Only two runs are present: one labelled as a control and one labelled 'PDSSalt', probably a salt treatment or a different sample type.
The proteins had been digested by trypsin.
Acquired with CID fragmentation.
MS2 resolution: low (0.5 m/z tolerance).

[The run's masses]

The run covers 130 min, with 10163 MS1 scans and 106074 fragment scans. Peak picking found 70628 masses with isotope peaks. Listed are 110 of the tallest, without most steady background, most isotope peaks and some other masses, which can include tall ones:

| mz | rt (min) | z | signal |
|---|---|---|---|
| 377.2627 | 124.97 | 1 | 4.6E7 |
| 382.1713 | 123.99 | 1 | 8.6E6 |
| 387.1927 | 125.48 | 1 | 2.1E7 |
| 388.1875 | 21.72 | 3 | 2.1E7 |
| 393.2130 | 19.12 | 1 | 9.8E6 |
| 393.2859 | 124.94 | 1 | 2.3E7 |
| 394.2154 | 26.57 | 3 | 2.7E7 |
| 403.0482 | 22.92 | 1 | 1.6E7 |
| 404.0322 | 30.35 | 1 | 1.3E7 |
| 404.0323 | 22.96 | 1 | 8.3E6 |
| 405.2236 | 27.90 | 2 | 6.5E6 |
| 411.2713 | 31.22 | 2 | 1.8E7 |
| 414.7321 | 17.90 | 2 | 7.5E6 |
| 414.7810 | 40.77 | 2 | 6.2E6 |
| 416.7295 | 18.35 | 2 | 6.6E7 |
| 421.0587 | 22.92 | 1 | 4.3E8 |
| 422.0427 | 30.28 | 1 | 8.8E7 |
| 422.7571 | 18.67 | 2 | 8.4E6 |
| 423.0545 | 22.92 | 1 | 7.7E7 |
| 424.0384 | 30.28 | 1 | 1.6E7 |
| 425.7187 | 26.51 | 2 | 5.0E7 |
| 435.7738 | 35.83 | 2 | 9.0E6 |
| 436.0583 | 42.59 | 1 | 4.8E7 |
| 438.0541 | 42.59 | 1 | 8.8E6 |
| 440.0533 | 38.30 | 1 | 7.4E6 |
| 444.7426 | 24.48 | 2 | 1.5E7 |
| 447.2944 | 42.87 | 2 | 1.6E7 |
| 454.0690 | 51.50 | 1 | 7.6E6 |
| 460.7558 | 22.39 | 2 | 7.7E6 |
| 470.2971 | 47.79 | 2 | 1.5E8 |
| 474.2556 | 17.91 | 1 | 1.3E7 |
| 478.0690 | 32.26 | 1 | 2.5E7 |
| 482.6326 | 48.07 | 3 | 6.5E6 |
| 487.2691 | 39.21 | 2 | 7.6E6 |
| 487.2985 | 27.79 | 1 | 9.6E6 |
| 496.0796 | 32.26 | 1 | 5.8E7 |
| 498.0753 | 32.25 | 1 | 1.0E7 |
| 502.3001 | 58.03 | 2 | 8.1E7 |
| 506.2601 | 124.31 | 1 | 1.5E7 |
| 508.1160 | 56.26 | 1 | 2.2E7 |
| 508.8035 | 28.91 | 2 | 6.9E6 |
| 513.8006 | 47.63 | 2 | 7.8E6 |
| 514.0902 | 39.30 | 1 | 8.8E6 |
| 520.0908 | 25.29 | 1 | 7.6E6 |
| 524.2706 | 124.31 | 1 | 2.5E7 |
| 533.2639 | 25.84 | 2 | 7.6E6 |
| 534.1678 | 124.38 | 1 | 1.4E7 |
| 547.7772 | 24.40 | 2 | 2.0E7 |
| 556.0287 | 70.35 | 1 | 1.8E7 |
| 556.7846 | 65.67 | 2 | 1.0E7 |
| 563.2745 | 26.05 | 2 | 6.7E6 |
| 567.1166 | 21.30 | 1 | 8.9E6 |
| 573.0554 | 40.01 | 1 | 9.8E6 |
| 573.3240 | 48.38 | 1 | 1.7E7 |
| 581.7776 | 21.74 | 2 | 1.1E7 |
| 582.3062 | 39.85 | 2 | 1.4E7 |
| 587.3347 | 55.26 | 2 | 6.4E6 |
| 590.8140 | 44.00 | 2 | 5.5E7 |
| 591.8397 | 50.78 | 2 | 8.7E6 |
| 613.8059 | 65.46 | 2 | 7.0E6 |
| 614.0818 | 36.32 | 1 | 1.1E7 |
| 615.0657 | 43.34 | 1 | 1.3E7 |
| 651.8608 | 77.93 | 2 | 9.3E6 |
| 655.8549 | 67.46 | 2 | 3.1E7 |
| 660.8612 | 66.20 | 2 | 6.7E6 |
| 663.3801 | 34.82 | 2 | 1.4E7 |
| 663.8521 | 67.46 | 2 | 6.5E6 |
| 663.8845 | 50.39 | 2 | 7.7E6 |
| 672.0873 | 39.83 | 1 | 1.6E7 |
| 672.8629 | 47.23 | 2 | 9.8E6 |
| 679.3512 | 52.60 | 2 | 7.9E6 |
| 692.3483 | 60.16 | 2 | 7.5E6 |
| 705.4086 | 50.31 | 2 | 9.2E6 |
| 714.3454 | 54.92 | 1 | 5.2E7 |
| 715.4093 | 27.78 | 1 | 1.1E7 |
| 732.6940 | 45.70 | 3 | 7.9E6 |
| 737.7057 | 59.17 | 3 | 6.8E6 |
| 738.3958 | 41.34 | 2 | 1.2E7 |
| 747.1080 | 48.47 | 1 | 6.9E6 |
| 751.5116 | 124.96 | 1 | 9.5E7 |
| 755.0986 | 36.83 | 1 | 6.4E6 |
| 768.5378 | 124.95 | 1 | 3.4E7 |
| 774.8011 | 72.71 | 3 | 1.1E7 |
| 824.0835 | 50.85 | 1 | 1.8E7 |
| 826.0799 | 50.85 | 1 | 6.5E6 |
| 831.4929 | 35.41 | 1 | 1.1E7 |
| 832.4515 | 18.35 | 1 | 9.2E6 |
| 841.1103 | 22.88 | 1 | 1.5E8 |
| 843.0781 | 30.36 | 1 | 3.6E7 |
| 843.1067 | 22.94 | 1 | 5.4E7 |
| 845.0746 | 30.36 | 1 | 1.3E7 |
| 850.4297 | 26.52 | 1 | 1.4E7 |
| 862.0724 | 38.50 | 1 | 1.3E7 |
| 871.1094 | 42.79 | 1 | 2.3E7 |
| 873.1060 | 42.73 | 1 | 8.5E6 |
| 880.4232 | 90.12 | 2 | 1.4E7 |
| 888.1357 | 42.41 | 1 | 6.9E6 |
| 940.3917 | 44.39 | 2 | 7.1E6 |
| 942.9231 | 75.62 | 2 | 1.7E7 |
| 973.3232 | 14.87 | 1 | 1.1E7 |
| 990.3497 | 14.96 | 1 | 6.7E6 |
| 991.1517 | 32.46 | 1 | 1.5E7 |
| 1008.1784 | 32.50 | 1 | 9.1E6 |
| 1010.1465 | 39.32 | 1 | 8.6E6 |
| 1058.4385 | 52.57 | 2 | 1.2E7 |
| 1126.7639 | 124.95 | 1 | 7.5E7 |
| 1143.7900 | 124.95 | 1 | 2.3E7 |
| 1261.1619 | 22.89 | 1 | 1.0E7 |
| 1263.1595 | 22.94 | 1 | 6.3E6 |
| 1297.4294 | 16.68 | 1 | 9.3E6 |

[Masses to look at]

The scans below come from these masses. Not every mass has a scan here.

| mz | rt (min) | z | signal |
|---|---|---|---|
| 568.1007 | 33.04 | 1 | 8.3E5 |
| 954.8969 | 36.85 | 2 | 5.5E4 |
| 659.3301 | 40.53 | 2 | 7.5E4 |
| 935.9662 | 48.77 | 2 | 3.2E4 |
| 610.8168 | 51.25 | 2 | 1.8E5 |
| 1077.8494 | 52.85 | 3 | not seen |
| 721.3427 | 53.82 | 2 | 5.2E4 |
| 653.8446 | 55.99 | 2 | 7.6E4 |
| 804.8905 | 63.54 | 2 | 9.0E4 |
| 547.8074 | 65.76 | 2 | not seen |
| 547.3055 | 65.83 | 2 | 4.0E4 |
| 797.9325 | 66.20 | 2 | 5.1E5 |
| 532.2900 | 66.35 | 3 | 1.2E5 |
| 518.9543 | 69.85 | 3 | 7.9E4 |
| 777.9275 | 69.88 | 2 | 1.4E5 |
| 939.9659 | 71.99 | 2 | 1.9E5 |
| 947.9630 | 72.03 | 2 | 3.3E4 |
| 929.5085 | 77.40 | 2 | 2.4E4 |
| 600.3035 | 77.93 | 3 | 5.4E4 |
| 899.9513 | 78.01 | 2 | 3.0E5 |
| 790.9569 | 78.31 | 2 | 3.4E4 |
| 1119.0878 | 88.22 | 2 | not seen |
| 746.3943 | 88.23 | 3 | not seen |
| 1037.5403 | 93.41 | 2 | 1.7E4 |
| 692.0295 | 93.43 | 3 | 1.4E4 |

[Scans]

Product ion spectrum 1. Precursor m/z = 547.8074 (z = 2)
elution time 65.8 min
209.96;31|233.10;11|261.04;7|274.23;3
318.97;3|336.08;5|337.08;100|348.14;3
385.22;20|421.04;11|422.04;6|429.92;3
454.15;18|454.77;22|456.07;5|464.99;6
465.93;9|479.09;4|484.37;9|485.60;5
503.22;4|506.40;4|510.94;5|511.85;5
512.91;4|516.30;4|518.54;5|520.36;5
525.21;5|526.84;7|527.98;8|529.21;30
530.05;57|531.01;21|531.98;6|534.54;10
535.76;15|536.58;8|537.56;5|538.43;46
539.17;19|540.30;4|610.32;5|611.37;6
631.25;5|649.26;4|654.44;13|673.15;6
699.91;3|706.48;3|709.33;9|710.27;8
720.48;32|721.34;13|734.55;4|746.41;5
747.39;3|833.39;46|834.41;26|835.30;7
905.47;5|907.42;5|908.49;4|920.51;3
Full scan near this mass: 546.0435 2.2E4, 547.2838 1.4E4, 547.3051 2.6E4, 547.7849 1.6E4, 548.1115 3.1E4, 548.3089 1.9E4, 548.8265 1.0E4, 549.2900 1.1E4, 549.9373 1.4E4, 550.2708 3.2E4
Peak identities:
mz,ion
385.22,y3
484.37,y4
631.25,y5
746.41,y6
833.39,y7
261.04,b2
348.14,b3
610.32,b5
709.33,b6
233.10,a2
538.43,p-18^2
834.41,y7+i
Proposed peptide: FLSDFVPLR picked at isotope +1, high

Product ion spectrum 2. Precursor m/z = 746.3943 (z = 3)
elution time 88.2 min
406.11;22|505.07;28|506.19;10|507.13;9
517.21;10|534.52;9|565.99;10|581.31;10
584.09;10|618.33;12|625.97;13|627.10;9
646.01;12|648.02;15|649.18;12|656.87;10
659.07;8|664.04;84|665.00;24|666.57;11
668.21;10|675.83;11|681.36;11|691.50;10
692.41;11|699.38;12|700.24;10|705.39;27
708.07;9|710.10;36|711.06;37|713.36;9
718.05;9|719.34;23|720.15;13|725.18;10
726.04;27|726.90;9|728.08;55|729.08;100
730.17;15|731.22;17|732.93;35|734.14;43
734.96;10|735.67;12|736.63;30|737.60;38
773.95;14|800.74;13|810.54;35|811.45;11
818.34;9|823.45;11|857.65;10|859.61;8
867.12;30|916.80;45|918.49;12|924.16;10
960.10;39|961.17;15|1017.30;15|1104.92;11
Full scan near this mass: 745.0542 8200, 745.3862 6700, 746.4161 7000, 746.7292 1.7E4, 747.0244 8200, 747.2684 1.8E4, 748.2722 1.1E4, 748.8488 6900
Peak identities:
mz,ion
406.11,y4
731.22,b6
916.80,b16^2
960.10,b17^2
505.07,y5 or b4
618.33,y6 or b5
810.54,y15^2 or b14^2
867.12,y16^2 or b15^2
Proposed peptide: LYDLLIQNTTDLTDLVSSGR, fairly high

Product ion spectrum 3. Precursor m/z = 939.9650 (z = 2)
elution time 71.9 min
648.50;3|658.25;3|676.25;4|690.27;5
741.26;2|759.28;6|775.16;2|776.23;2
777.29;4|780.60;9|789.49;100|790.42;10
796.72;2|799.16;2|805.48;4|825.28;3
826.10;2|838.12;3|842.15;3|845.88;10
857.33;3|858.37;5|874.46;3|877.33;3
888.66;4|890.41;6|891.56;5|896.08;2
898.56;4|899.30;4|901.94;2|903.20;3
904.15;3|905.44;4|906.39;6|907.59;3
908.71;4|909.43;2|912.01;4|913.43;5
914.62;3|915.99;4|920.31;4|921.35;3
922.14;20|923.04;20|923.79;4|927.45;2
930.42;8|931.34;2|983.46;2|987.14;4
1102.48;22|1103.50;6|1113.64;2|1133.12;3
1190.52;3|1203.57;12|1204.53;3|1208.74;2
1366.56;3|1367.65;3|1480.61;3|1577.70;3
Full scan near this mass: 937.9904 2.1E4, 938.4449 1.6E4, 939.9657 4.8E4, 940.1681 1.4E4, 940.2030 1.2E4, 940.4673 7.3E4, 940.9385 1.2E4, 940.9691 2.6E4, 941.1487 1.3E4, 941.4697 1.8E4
Peak identities:
mz,ion
690.27,y6
805.48,y7
1102.48,y10
1203.57,y11
1366.56,y12
1480.61,y14
1577.70,y15
789.49,y15^2
845.88,y16^2
676.25,b7
777.29,b8
780.60,y15-18^2
658.25,b7-18
759.28,b8-18
1103.50,y10+i
1204.53,y11+i
1367.65,y12+i
Proposed peptide: MGLPGGYTPSLDSSDLLR, high

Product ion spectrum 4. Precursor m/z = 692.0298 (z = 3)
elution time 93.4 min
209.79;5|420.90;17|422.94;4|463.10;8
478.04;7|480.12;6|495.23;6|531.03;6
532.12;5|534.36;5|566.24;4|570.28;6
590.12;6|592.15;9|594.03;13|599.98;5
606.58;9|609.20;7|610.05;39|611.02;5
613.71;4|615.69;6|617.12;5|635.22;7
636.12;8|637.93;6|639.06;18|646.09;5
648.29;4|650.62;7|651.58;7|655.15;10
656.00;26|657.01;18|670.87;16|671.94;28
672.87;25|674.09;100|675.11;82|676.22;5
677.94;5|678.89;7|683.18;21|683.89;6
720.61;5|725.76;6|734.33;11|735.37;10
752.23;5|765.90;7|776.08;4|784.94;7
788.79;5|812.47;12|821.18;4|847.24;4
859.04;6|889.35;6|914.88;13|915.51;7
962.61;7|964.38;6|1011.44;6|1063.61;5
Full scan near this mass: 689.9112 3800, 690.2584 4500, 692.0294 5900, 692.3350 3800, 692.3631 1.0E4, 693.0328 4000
Peak identities:
mz,ion
734.33,y6
962.61,y8
1063.61,y9
534.36,b5
1011.44,b9
670.87,b12^2
784.94,b14^2
914.88,b16^2
812.47,y14-18^2
Proposed peptide: LGVYTAQDYTDIVEFLVK, fairly high

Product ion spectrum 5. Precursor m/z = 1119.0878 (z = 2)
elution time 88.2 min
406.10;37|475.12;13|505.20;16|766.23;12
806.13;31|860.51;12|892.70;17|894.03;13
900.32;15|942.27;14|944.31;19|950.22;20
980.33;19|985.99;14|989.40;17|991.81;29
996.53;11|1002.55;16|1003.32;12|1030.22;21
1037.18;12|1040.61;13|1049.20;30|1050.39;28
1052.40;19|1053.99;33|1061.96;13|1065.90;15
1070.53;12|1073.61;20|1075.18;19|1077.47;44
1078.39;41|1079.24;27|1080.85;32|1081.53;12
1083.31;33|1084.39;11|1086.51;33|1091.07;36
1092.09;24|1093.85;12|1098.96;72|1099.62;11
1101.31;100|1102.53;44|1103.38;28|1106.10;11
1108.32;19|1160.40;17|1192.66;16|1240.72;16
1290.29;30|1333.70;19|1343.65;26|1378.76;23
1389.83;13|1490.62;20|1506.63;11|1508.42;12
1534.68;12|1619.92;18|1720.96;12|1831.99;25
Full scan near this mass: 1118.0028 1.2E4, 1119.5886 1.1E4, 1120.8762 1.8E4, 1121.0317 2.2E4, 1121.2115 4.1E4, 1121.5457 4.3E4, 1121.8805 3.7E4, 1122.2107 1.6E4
Peak identities:
mz,ion
406.10,y4
1378.76,y13
1506.63,y14
1831.99,b16
505.20,y5 or b4
1619.92,y15 or b14
Proposed peptide: LYDLLIQNTTDLTDLVSSGR, fairly high

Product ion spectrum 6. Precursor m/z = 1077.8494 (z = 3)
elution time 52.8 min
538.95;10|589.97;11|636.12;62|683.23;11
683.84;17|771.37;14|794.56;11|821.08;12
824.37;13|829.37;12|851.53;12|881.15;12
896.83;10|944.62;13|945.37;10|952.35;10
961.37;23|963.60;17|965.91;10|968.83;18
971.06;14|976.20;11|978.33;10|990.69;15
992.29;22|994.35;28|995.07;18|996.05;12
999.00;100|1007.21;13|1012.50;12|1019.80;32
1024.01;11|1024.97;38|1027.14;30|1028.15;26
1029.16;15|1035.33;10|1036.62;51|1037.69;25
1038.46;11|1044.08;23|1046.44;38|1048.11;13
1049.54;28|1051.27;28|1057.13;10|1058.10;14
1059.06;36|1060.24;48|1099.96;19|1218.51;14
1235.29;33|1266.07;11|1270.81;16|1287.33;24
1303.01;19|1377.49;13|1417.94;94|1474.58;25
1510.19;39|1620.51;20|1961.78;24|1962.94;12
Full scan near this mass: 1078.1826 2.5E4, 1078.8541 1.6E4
Peak identities:
mz,ion
538.95,y11^2
1270.81,y13
636.12,y13^2
771.37,y16^2
829.37,y17^2
999.00,y20^2
1303.01,y25^2
1417.94,y27^2
1474.58,y28^2
1510.19,y29^2
1035.33,b9
1235.29,b11
1961.78,b18
1218.51,b11-17
1962.94,b18+i
Proposed peptide: NVAIDDDEYSLPQDDEAAPPPAAAAEKPPPK, fairly high

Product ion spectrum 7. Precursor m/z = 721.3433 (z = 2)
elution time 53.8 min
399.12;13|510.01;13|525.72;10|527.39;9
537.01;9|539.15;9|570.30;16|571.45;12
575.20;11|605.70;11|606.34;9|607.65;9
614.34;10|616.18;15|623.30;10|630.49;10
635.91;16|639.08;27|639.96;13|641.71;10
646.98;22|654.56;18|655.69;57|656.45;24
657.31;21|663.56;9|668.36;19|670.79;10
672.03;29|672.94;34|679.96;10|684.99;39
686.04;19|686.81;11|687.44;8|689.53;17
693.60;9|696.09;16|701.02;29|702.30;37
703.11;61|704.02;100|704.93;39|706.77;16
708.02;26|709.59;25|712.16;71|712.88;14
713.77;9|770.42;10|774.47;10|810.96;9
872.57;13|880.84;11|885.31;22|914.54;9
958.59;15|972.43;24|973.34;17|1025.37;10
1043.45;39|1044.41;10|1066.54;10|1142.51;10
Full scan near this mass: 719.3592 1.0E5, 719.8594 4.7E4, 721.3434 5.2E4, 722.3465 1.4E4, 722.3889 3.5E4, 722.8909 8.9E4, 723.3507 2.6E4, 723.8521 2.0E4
Peak identities:
mz,ion
570.30,y5
657.31,y6
770.42,y7
885.31,y8
972.43,y9
1043.45,y10
1142.51,y11
399.12,b4
1066.54,b11
655.69,b13^2 or y13-18^2
712.16,p-18^2
973.34,y9+i
1044.41,y10+i
Proposed peptide: LDAVASDLSGHDEL, high

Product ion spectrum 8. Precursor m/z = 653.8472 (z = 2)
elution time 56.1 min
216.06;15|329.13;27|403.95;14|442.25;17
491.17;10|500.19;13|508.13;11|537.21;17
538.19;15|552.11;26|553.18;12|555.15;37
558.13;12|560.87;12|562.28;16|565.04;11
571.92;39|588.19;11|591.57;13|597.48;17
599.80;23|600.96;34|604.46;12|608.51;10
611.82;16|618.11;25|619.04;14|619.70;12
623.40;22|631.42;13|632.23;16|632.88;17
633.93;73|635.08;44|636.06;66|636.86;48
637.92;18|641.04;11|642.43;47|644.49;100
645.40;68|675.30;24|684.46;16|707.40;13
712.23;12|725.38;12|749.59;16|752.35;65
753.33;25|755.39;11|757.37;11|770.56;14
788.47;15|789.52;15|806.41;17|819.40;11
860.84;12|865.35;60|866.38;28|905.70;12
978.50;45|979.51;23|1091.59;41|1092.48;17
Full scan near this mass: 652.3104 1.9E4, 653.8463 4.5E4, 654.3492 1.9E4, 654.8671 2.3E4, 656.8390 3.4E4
Peak identities:
mz,ion
552.11,y4
623.40,y5
752.35,y6
865.35,y7
978.50,y8
1091.59,y9
216.06,b2
329.13,b3
442.25,b4
684.46,b6
755.39,b7
644.49,p-18^2
553.18,y4+i
753.33,y6+i
866.38,y7+i
979.51,y8+i
1092.48,y9+i
Proposed peptide: SQIILEAEEFK, high

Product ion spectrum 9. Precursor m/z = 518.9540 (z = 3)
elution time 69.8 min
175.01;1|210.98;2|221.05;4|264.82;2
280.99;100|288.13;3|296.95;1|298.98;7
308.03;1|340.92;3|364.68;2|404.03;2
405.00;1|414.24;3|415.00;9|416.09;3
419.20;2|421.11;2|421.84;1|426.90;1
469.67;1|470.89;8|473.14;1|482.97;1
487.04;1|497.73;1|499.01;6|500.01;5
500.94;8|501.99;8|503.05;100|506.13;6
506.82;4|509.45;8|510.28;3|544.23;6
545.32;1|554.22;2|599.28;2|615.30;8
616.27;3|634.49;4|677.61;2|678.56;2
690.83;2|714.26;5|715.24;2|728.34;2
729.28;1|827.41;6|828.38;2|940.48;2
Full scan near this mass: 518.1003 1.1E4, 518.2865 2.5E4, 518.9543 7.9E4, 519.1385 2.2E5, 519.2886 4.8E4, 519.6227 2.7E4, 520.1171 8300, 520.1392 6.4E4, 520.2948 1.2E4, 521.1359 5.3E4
Peak identities:
mz,ion
728.34,y6
714.26,b7
827.41,b8
414.24,b8^2
634.49,b12^2
690.83,b13^2
470.89,y8^2 or b9^2
715.24,b7+i
828.38,b8+i
Proposed peptide: AEDLDAVLLAQQLR, fairly high

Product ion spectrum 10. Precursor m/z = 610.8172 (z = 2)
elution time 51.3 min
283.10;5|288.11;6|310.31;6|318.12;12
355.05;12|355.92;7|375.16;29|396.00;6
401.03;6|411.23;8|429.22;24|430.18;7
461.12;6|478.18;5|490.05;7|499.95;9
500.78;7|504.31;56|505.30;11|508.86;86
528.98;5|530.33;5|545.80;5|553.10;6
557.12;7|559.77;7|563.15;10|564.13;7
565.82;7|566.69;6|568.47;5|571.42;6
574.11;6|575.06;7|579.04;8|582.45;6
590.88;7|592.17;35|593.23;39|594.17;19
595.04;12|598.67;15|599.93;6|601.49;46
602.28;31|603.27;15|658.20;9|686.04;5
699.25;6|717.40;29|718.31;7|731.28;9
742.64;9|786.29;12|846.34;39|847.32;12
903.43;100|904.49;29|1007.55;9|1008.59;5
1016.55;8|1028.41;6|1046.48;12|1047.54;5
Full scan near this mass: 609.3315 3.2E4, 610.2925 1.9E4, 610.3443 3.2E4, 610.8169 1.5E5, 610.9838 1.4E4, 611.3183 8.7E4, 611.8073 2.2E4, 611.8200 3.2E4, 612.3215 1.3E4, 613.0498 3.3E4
Peak identities:
mz,ion
288.11,y2
504.31,y4
603.27,y5
731.28,y6
846.34,y7
903.43,y8
1016.55,y9
508.86,y9^2
582.45,y10^2
318.12,b3
490.05,b5
717.40,b7
1046.48,b10
499.95,y9-18^2
699.25,b7-18
1028.41,b10-18
375.16,b4 or y3
601.49,p-18^2
505.30,y4+i
718.31,b7+i
847.32,y7+i
904.49,y8+i
1047.54,b10+i
Proposed peptide: GFIGDQVESIR, high

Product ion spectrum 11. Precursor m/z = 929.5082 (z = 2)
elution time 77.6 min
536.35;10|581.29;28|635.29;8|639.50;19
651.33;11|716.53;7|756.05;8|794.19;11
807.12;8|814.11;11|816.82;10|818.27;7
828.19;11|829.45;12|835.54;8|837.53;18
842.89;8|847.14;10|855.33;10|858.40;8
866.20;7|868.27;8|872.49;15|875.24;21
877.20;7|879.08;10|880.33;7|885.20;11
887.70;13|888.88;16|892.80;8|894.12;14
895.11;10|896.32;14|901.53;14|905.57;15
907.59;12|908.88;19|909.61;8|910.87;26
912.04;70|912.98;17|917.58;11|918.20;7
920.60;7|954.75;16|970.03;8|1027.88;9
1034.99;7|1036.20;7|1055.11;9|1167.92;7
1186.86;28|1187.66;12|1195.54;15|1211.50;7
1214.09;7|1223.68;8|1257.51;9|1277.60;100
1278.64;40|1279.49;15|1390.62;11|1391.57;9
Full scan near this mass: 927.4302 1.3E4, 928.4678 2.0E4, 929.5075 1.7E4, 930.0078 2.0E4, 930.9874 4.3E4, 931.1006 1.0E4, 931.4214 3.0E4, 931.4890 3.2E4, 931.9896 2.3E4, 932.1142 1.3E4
Peak identities:
mz,ion
635.29,y5
1277.60,y11
639.50,y11^2
1390.62,y12
837.53,y15^2
894.12,y16^2
581.29,b6
1223.68,b12
920.60,p-18^2
1278.64,y11+i
1391.57,y12+i
Proposed peptide: ALLAVLPPEGDFPYTVR, fairly high

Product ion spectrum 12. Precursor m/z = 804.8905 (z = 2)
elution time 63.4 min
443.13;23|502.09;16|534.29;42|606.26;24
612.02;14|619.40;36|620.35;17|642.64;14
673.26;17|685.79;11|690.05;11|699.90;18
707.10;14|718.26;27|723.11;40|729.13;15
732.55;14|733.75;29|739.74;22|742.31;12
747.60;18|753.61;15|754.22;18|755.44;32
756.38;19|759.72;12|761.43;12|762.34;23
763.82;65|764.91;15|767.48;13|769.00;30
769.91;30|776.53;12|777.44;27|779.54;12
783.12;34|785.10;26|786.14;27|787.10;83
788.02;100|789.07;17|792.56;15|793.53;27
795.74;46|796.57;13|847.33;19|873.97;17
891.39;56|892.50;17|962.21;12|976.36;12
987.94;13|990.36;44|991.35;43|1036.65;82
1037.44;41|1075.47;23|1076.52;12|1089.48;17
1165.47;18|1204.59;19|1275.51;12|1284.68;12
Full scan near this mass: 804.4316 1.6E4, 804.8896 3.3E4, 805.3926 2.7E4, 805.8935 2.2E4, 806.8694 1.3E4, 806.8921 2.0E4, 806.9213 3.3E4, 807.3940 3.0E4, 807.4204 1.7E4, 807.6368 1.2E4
Peak identities:
mz,ion
534.29,y6
762.34,y8
891.39,y9
990.36,y10
1089.48,y11
1204.59,y12
1275.51,y13
619.40,b6
718.26,b7
847.33,b8
976.36,b9
1075.47,b10
502.09,b5-18
795.74,p-18^2
620.35,b6+i
892.50,y9+i
1076.52,b10+i
Proposed peptide: LGYADVVEEVSAGDGK, high

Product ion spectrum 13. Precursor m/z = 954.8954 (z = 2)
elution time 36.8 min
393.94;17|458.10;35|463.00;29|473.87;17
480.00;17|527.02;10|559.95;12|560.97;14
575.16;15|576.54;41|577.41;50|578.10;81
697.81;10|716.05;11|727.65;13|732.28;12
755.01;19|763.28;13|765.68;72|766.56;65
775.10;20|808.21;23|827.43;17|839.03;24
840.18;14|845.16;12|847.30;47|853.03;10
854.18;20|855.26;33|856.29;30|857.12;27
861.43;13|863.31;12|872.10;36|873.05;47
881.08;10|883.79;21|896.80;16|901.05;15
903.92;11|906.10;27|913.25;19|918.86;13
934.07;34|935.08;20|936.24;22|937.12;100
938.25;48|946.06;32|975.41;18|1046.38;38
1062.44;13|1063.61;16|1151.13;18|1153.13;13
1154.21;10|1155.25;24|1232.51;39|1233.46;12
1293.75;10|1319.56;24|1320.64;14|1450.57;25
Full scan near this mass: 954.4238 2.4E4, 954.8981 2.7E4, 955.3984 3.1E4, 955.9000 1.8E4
Peak identities:
mz,ion
732.28,y6
847.30,y7
975.41,y8
1046.38,y9
1232.51,y11
1319.56,y12
1450.57,y13
855.26,y15^2
863.31,b8
1062.44,b10
946.06,p-18^2
1233.46,y11+i
1320.64,y12+i
Proposed peptide: SLEEMSGEAQDNEDQAR, high

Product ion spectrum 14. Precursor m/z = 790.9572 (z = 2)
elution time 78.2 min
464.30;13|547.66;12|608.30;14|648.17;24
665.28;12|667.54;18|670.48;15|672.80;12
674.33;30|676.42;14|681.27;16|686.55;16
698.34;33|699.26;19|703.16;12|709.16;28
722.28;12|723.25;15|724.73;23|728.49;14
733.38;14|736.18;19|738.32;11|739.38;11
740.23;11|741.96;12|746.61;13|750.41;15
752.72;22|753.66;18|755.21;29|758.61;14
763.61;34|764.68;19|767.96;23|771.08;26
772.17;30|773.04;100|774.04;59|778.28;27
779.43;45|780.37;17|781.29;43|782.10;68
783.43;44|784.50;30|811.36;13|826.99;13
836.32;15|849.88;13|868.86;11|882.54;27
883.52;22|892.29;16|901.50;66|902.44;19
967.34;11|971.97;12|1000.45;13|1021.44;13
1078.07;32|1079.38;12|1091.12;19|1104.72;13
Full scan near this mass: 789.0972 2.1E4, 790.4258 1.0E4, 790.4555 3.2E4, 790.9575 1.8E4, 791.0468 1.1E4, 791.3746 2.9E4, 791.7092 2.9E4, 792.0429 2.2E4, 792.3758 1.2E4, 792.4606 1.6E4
Peak identities:
mz,ion
686.55,y6
783.43,y7
882.54,y8
698.34,b7
681.27,b7-17
779.43,b8-18
781.29,p-18^2
699.26,b7+i
Proposed peptide: DIGANNLVPIEIALK picked at isotope +1, low

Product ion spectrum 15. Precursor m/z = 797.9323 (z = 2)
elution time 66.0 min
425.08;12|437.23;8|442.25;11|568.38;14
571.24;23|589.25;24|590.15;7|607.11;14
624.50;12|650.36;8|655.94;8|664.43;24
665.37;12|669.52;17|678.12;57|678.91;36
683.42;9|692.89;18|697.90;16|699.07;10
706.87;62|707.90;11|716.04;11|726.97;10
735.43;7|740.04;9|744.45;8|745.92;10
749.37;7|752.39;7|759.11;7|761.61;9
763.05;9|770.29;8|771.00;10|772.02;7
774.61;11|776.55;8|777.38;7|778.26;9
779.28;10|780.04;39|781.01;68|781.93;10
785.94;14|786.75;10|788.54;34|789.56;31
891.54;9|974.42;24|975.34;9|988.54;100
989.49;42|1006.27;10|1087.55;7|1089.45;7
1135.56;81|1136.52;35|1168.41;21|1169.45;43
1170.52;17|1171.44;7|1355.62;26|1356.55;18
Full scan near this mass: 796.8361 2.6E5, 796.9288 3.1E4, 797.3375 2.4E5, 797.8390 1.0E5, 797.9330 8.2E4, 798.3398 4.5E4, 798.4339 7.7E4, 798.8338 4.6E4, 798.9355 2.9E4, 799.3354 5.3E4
Peak identities:
mz,ion
437.23,y3
650.36,y5
778.26,y6
891.54,y7
988.54,y8
1135.56,y9
568.38,y9^2
607.11,b6
442.25,b5-18
589.25,b6-18
788.54,p-18^2
590.15,b6-18+i
989.49,y8+i
1136.52,y9+i
Proposed peptide: ATSSIFPLQNVYVR, high

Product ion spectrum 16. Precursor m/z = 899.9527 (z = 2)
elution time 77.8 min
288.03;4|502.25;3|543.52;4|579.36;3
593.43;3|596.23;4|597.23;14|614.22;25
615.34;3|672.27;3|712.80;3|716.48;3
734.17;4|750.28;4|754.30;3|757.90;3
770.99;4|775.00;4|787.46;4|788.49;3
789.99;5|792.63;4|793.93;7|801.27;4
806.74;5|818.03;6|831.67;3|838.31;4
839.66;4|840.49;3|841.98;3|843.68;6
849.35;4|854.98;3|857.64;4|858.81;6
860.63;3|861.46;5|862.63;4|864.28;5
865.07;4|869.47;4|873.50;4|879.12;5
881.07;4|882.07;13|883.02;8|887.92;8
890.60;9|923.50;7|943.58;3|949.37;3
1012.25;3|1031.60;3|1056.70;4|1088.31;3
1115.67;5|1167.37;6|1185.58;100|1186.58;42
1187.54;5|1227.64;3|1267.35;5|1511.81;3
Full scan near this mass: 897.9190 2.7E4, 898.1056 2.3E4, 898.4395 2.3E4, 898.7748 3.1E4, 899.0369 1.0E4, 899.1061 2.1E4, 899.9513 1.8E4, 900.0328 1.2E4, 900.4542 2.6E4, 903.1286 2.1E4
Peak identities:
mz,ion
288.03,y2
502.25,y4
672.27,y6
787.46,y7
1031.60,y9
1185.58,y11
614.22,b6
1511.81,b15
596.23,b6-18
597.23,b6-17
750.28,b8-18
890.60,p-18^2
1186.58,y11+i
Proposed peptide: ADAENLPGPFDGLDVLR, high

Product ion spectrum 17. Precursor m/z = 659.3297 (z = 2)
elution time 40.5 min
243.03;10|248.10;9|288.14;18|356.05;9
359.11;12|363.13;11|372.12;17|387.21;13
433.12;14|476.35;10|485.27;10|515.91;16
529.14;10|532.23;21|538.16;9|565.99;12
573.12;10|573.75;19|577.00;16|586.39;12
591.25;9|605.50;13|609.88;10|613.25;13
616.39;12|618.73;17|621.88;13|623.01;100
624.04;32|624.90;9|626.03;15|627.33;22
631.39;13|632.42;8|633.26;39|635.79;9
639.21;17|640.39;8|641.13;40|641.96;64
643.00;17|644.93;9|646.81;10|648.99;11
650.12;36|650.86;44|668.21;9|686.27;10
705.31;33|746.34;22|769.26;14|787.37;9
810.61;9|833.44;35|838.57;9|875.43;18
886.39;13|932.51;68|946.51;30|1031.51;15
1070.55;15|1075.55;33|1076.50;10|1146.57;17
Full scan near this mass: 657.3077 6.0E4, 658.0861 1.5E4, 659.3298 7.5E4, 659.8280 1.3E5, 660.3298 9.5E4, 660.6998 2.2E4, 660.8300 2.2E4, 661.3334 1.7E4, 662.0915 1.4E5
Peak identities:
mz,ion
248.10,y2
363.13,y3
476.35,y4
591.25,y5
705.31,y6
833.44,y7
946.51,y8
1075.55,y9
243.03,b2
372.12,b3
485.27,b4
613.25,b5
1070.55,b9
650.12,p-18^2
1076.50,y9+i
Proposed peptide: LEELQNDLDTK, high

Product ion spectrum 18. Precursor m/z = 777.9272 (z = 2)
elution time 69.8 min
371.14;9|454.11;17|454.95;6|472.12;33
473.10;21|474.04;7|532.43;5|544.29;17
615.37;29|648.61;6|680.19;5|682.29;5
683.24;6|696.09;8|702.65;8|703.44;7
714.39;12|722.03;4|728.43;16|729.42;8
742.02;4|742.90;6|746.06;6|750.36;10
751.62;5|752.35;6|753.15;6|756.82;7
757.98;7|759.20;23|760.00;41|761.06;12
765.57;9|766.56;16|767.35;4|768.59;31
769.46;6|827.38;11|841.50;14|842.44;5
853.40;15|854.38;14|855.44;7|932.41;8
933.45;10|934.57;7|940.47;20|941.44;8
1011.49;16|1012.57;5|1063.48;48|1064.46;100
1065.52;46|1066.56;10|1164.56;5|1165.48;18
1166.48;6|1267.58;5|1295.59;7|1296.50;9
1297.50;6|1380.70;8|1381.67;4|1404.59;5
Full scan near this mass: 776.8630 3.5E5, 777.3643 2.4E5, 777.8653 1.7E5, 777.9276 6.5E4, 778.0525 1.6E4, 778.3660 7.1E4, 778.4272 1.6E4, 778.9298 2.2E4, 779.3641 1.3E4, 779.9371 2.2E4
Same neutral mass as scan 9, at another charge and at about the same time. Shared peaks include that scan's b7, b8 and y6.
Peak identities:
mz,ion
615.37,y5
728.43,y6
841.50,y7
714.39,b7
827.38,b8
940.47,b9
1011.49,b10
1267.58,b12
1380.70,b13
544.29,y4 or b5
768.59,p-18^2
729.42,y6+i
842.44,y7+i
941.44,b9+i
1012.57,b10+i
1381.67,b13+i
Proposed peptide: AEDLDAVLLAQQLR, high

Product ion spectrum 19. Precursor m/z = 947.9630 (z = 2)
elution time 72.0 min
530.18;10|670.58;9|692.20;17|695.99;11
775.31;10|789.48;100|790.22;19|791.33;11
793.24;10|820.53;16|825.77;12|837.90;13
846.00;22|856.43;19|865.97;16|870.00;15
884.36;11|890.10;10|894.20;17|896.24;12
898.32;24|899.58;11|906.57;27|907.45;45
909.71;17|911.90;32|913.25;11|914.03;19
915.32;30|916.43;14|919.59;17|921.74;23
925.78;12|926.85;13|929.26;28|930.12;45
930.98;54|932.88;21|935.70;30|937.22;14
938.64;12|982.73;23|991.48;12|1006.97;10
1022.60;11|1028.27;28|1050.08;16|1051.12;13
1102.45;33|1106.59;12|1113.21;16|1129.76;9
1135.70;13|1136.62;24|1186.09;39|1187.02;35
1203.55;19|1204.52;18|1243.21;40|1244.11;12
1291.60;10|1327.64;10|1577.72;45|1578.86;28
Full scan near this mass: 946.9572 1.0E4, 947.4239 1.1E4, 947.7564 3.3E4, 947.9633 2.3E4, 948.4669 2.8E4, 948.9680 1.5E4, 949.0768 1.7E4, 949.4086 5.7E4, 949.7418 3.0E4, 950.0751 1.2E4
Relative to scan 3, this peptide measures about 16.00 Da heavier. Recurring here: scan 3's y10, y11, y15, y15^2 and y16^2. Moved by the same mass: scan 3's b7 to 692.20, b8 to 793.24.
Peak identities:
mz,ion
1102.45,y10
1203.55,y11
1577.72,y15
789.48,y15^2
846.00,y16^2
692.20,b7
793.24,b8
775.31,b8-18
1204.52,y11+i
1578.86,y15+i
Proposed peptide: M(ox)GLPGGYTPSLDSSDLLR, fairly high

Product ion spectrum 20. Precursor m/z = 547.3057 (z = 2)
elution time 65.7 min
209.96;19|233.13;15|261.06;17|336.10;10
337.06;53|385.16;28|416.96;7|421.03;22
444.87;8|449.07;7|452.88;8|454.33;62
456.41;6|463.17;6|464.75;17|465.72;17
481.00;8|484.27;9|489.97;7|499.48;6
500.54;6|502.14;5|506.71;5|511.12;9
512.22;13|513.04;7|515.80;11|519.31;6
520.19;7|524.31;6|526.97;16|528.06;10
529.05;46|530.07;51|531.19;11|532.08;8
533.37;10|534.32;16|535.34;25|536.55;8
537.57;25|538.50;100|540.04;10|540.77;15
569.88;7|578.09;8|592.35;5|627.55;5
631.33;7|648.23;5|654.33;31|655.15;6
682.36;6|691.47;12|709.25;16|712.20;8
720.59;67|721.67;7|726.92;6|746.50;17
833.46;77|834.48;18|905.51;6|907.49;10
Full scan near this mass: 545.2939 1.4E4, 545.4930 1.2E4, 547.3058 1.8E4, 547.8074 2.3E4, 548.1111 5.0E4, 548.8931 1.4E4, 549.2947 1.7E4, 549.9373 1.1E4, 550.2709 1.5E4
Peak identities:
mz,ion
385.16,y3
484.27,y4
631.33,y5
833.46,y7
261.06,b2
463.17,b4
709.25,b6
592.35,b5-18
233.13,a2
538.50,p-18^2
834.48,y7+i
Proposed peptide: FLSDFVPLR, high

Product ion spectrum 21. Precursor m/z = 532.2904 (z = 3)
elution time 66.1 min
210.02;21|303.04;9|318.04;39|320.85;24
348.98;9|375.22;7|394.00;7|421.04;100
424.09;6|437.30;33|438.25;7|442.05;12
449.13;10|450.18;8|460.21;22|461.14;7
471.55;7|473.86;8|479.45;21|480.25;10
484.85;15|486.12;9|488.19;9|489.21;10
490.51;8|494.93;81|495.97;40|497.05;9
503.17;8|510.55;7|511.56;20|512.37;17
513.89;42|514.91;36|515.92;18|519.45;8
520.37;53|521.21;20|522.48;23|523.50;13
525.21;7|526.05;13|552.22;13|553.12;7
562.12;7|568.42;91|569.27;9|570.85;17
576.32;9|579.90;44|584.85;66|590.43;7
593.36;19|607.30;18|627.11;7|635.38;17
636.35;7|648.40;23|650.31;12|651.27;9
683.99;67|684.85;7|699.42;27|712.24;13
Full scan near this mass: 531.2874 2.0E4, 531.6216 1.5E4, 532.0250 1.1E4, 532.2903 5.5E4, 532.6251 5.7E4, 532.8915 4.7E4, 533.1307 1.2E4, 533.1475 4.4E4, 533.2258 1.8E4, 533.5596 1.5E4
Same neutral mass as scan 15, at another charge and at about the same time. The peaks in common include scan 15's b6, y3, y5 and y9^2.
Peak identities:
mz,ion
437.30,y3
650.31,y5
494.93,y8^2
568.42,y9^2
712.24,y12^2
460.21,b5
607.30,b6
579.90,b11^2
438.25,y3+i
461.14,b5+i
Proposed peptide: ATSSIFPLQNVYVR, fairly high

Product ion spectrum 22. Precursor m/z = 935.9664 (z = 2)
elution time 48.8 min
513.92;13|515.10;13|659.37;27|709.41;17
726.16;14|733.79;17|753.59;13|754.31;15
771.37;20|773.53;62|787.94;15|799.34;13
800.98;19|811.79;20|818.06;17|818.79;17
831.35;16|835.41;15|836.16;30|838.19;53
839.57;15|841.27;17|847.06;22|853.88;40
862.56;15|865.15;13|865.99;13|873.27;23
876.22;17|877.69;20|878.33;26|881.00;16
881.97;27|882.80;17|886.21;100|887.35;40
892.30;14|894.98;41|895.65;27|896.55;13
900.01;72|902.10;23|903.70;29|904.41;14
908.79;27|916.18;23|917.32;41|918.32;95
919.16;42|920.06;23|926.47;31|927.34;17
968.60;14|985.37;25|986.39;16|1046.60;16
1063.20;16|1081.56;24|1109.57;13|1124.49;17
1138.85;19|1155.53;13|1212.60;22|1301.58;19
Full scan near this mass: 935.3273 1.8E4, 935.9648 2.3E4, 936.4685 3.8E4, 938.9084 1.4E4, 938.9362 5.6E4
Peak identities:
mz,ion
659.37,y6
773.53,y7
800.98,y15^2
771.37,b8
1212.60,b12
754.31,b8-17
886.21,y8 or b9
985.37,b10 or y9
926.47,p-18^2
Proposed peptide: AQALDSNADVINGQIDAR, fairly high

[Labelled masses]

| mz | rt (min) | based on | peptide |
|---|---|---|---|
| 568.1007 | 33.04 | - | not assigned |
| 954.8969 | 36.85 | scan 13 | SLEEMSGEAQDNEDQAR |
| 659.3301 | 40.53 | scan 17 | LEELQNDLDTK |
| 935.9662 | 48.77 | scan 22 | AQALDSNADVINGQIDAR |
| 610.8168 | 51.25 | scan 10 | GFIGDQVESIR |
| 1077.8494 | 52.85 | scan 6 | NVAIDDDEYSLPQDDEAAPPPAAAAEKPPPK |
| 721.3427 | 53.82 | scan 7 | LDAVASDLSGHDEL |
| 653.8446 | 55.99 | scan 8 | SQIILEAEEFK |
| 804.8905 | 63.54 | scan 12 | LGYADVVEEVSAGDGK |
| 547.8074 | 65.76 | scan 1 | FLSDFVPLR picked at isotope +1 |
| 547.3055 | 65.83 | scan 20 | FLSDFVPLR |
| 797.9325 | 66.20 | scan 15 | ATSSIFPLQNVYVR |
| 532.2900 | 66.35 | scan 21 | ATSSIFPLQNVYVR |
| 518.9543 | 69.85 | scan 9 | AEDLDAVLLAQQLR |
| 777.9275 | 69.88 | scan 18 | AEDLDAVLLAQQLR |
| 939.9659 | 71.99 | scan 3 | MGLPGGYTPSLDSSDLLR |
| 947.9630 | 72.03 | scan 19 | M(ox)GLPGGYTPSLDSSDLLR |
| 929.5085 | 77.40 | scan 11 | ALLAVLPPEGDFPYTVR |
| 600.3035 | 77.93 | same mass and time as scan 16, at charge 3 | ADAENLPGPFDGLDVLR |
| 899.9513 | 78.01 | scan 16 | ADAENLPGPFDGLDVLR |
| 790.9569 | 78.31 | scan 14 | DIGANNLVPIEIALK picked at isotope +1 (uncertain) |
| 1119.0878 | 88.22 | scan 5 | LYDLLIQNTTDLTDLVSSGR |
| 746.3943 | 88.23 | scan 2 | LYDLLIQNTTDLTDLVSSGR |
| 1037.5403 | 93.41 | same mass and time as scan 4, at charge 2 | LGVYTAQDYTDIVEFLVK |
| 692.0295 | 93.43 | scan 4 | LGVYTAQDYTDIVEFLVK |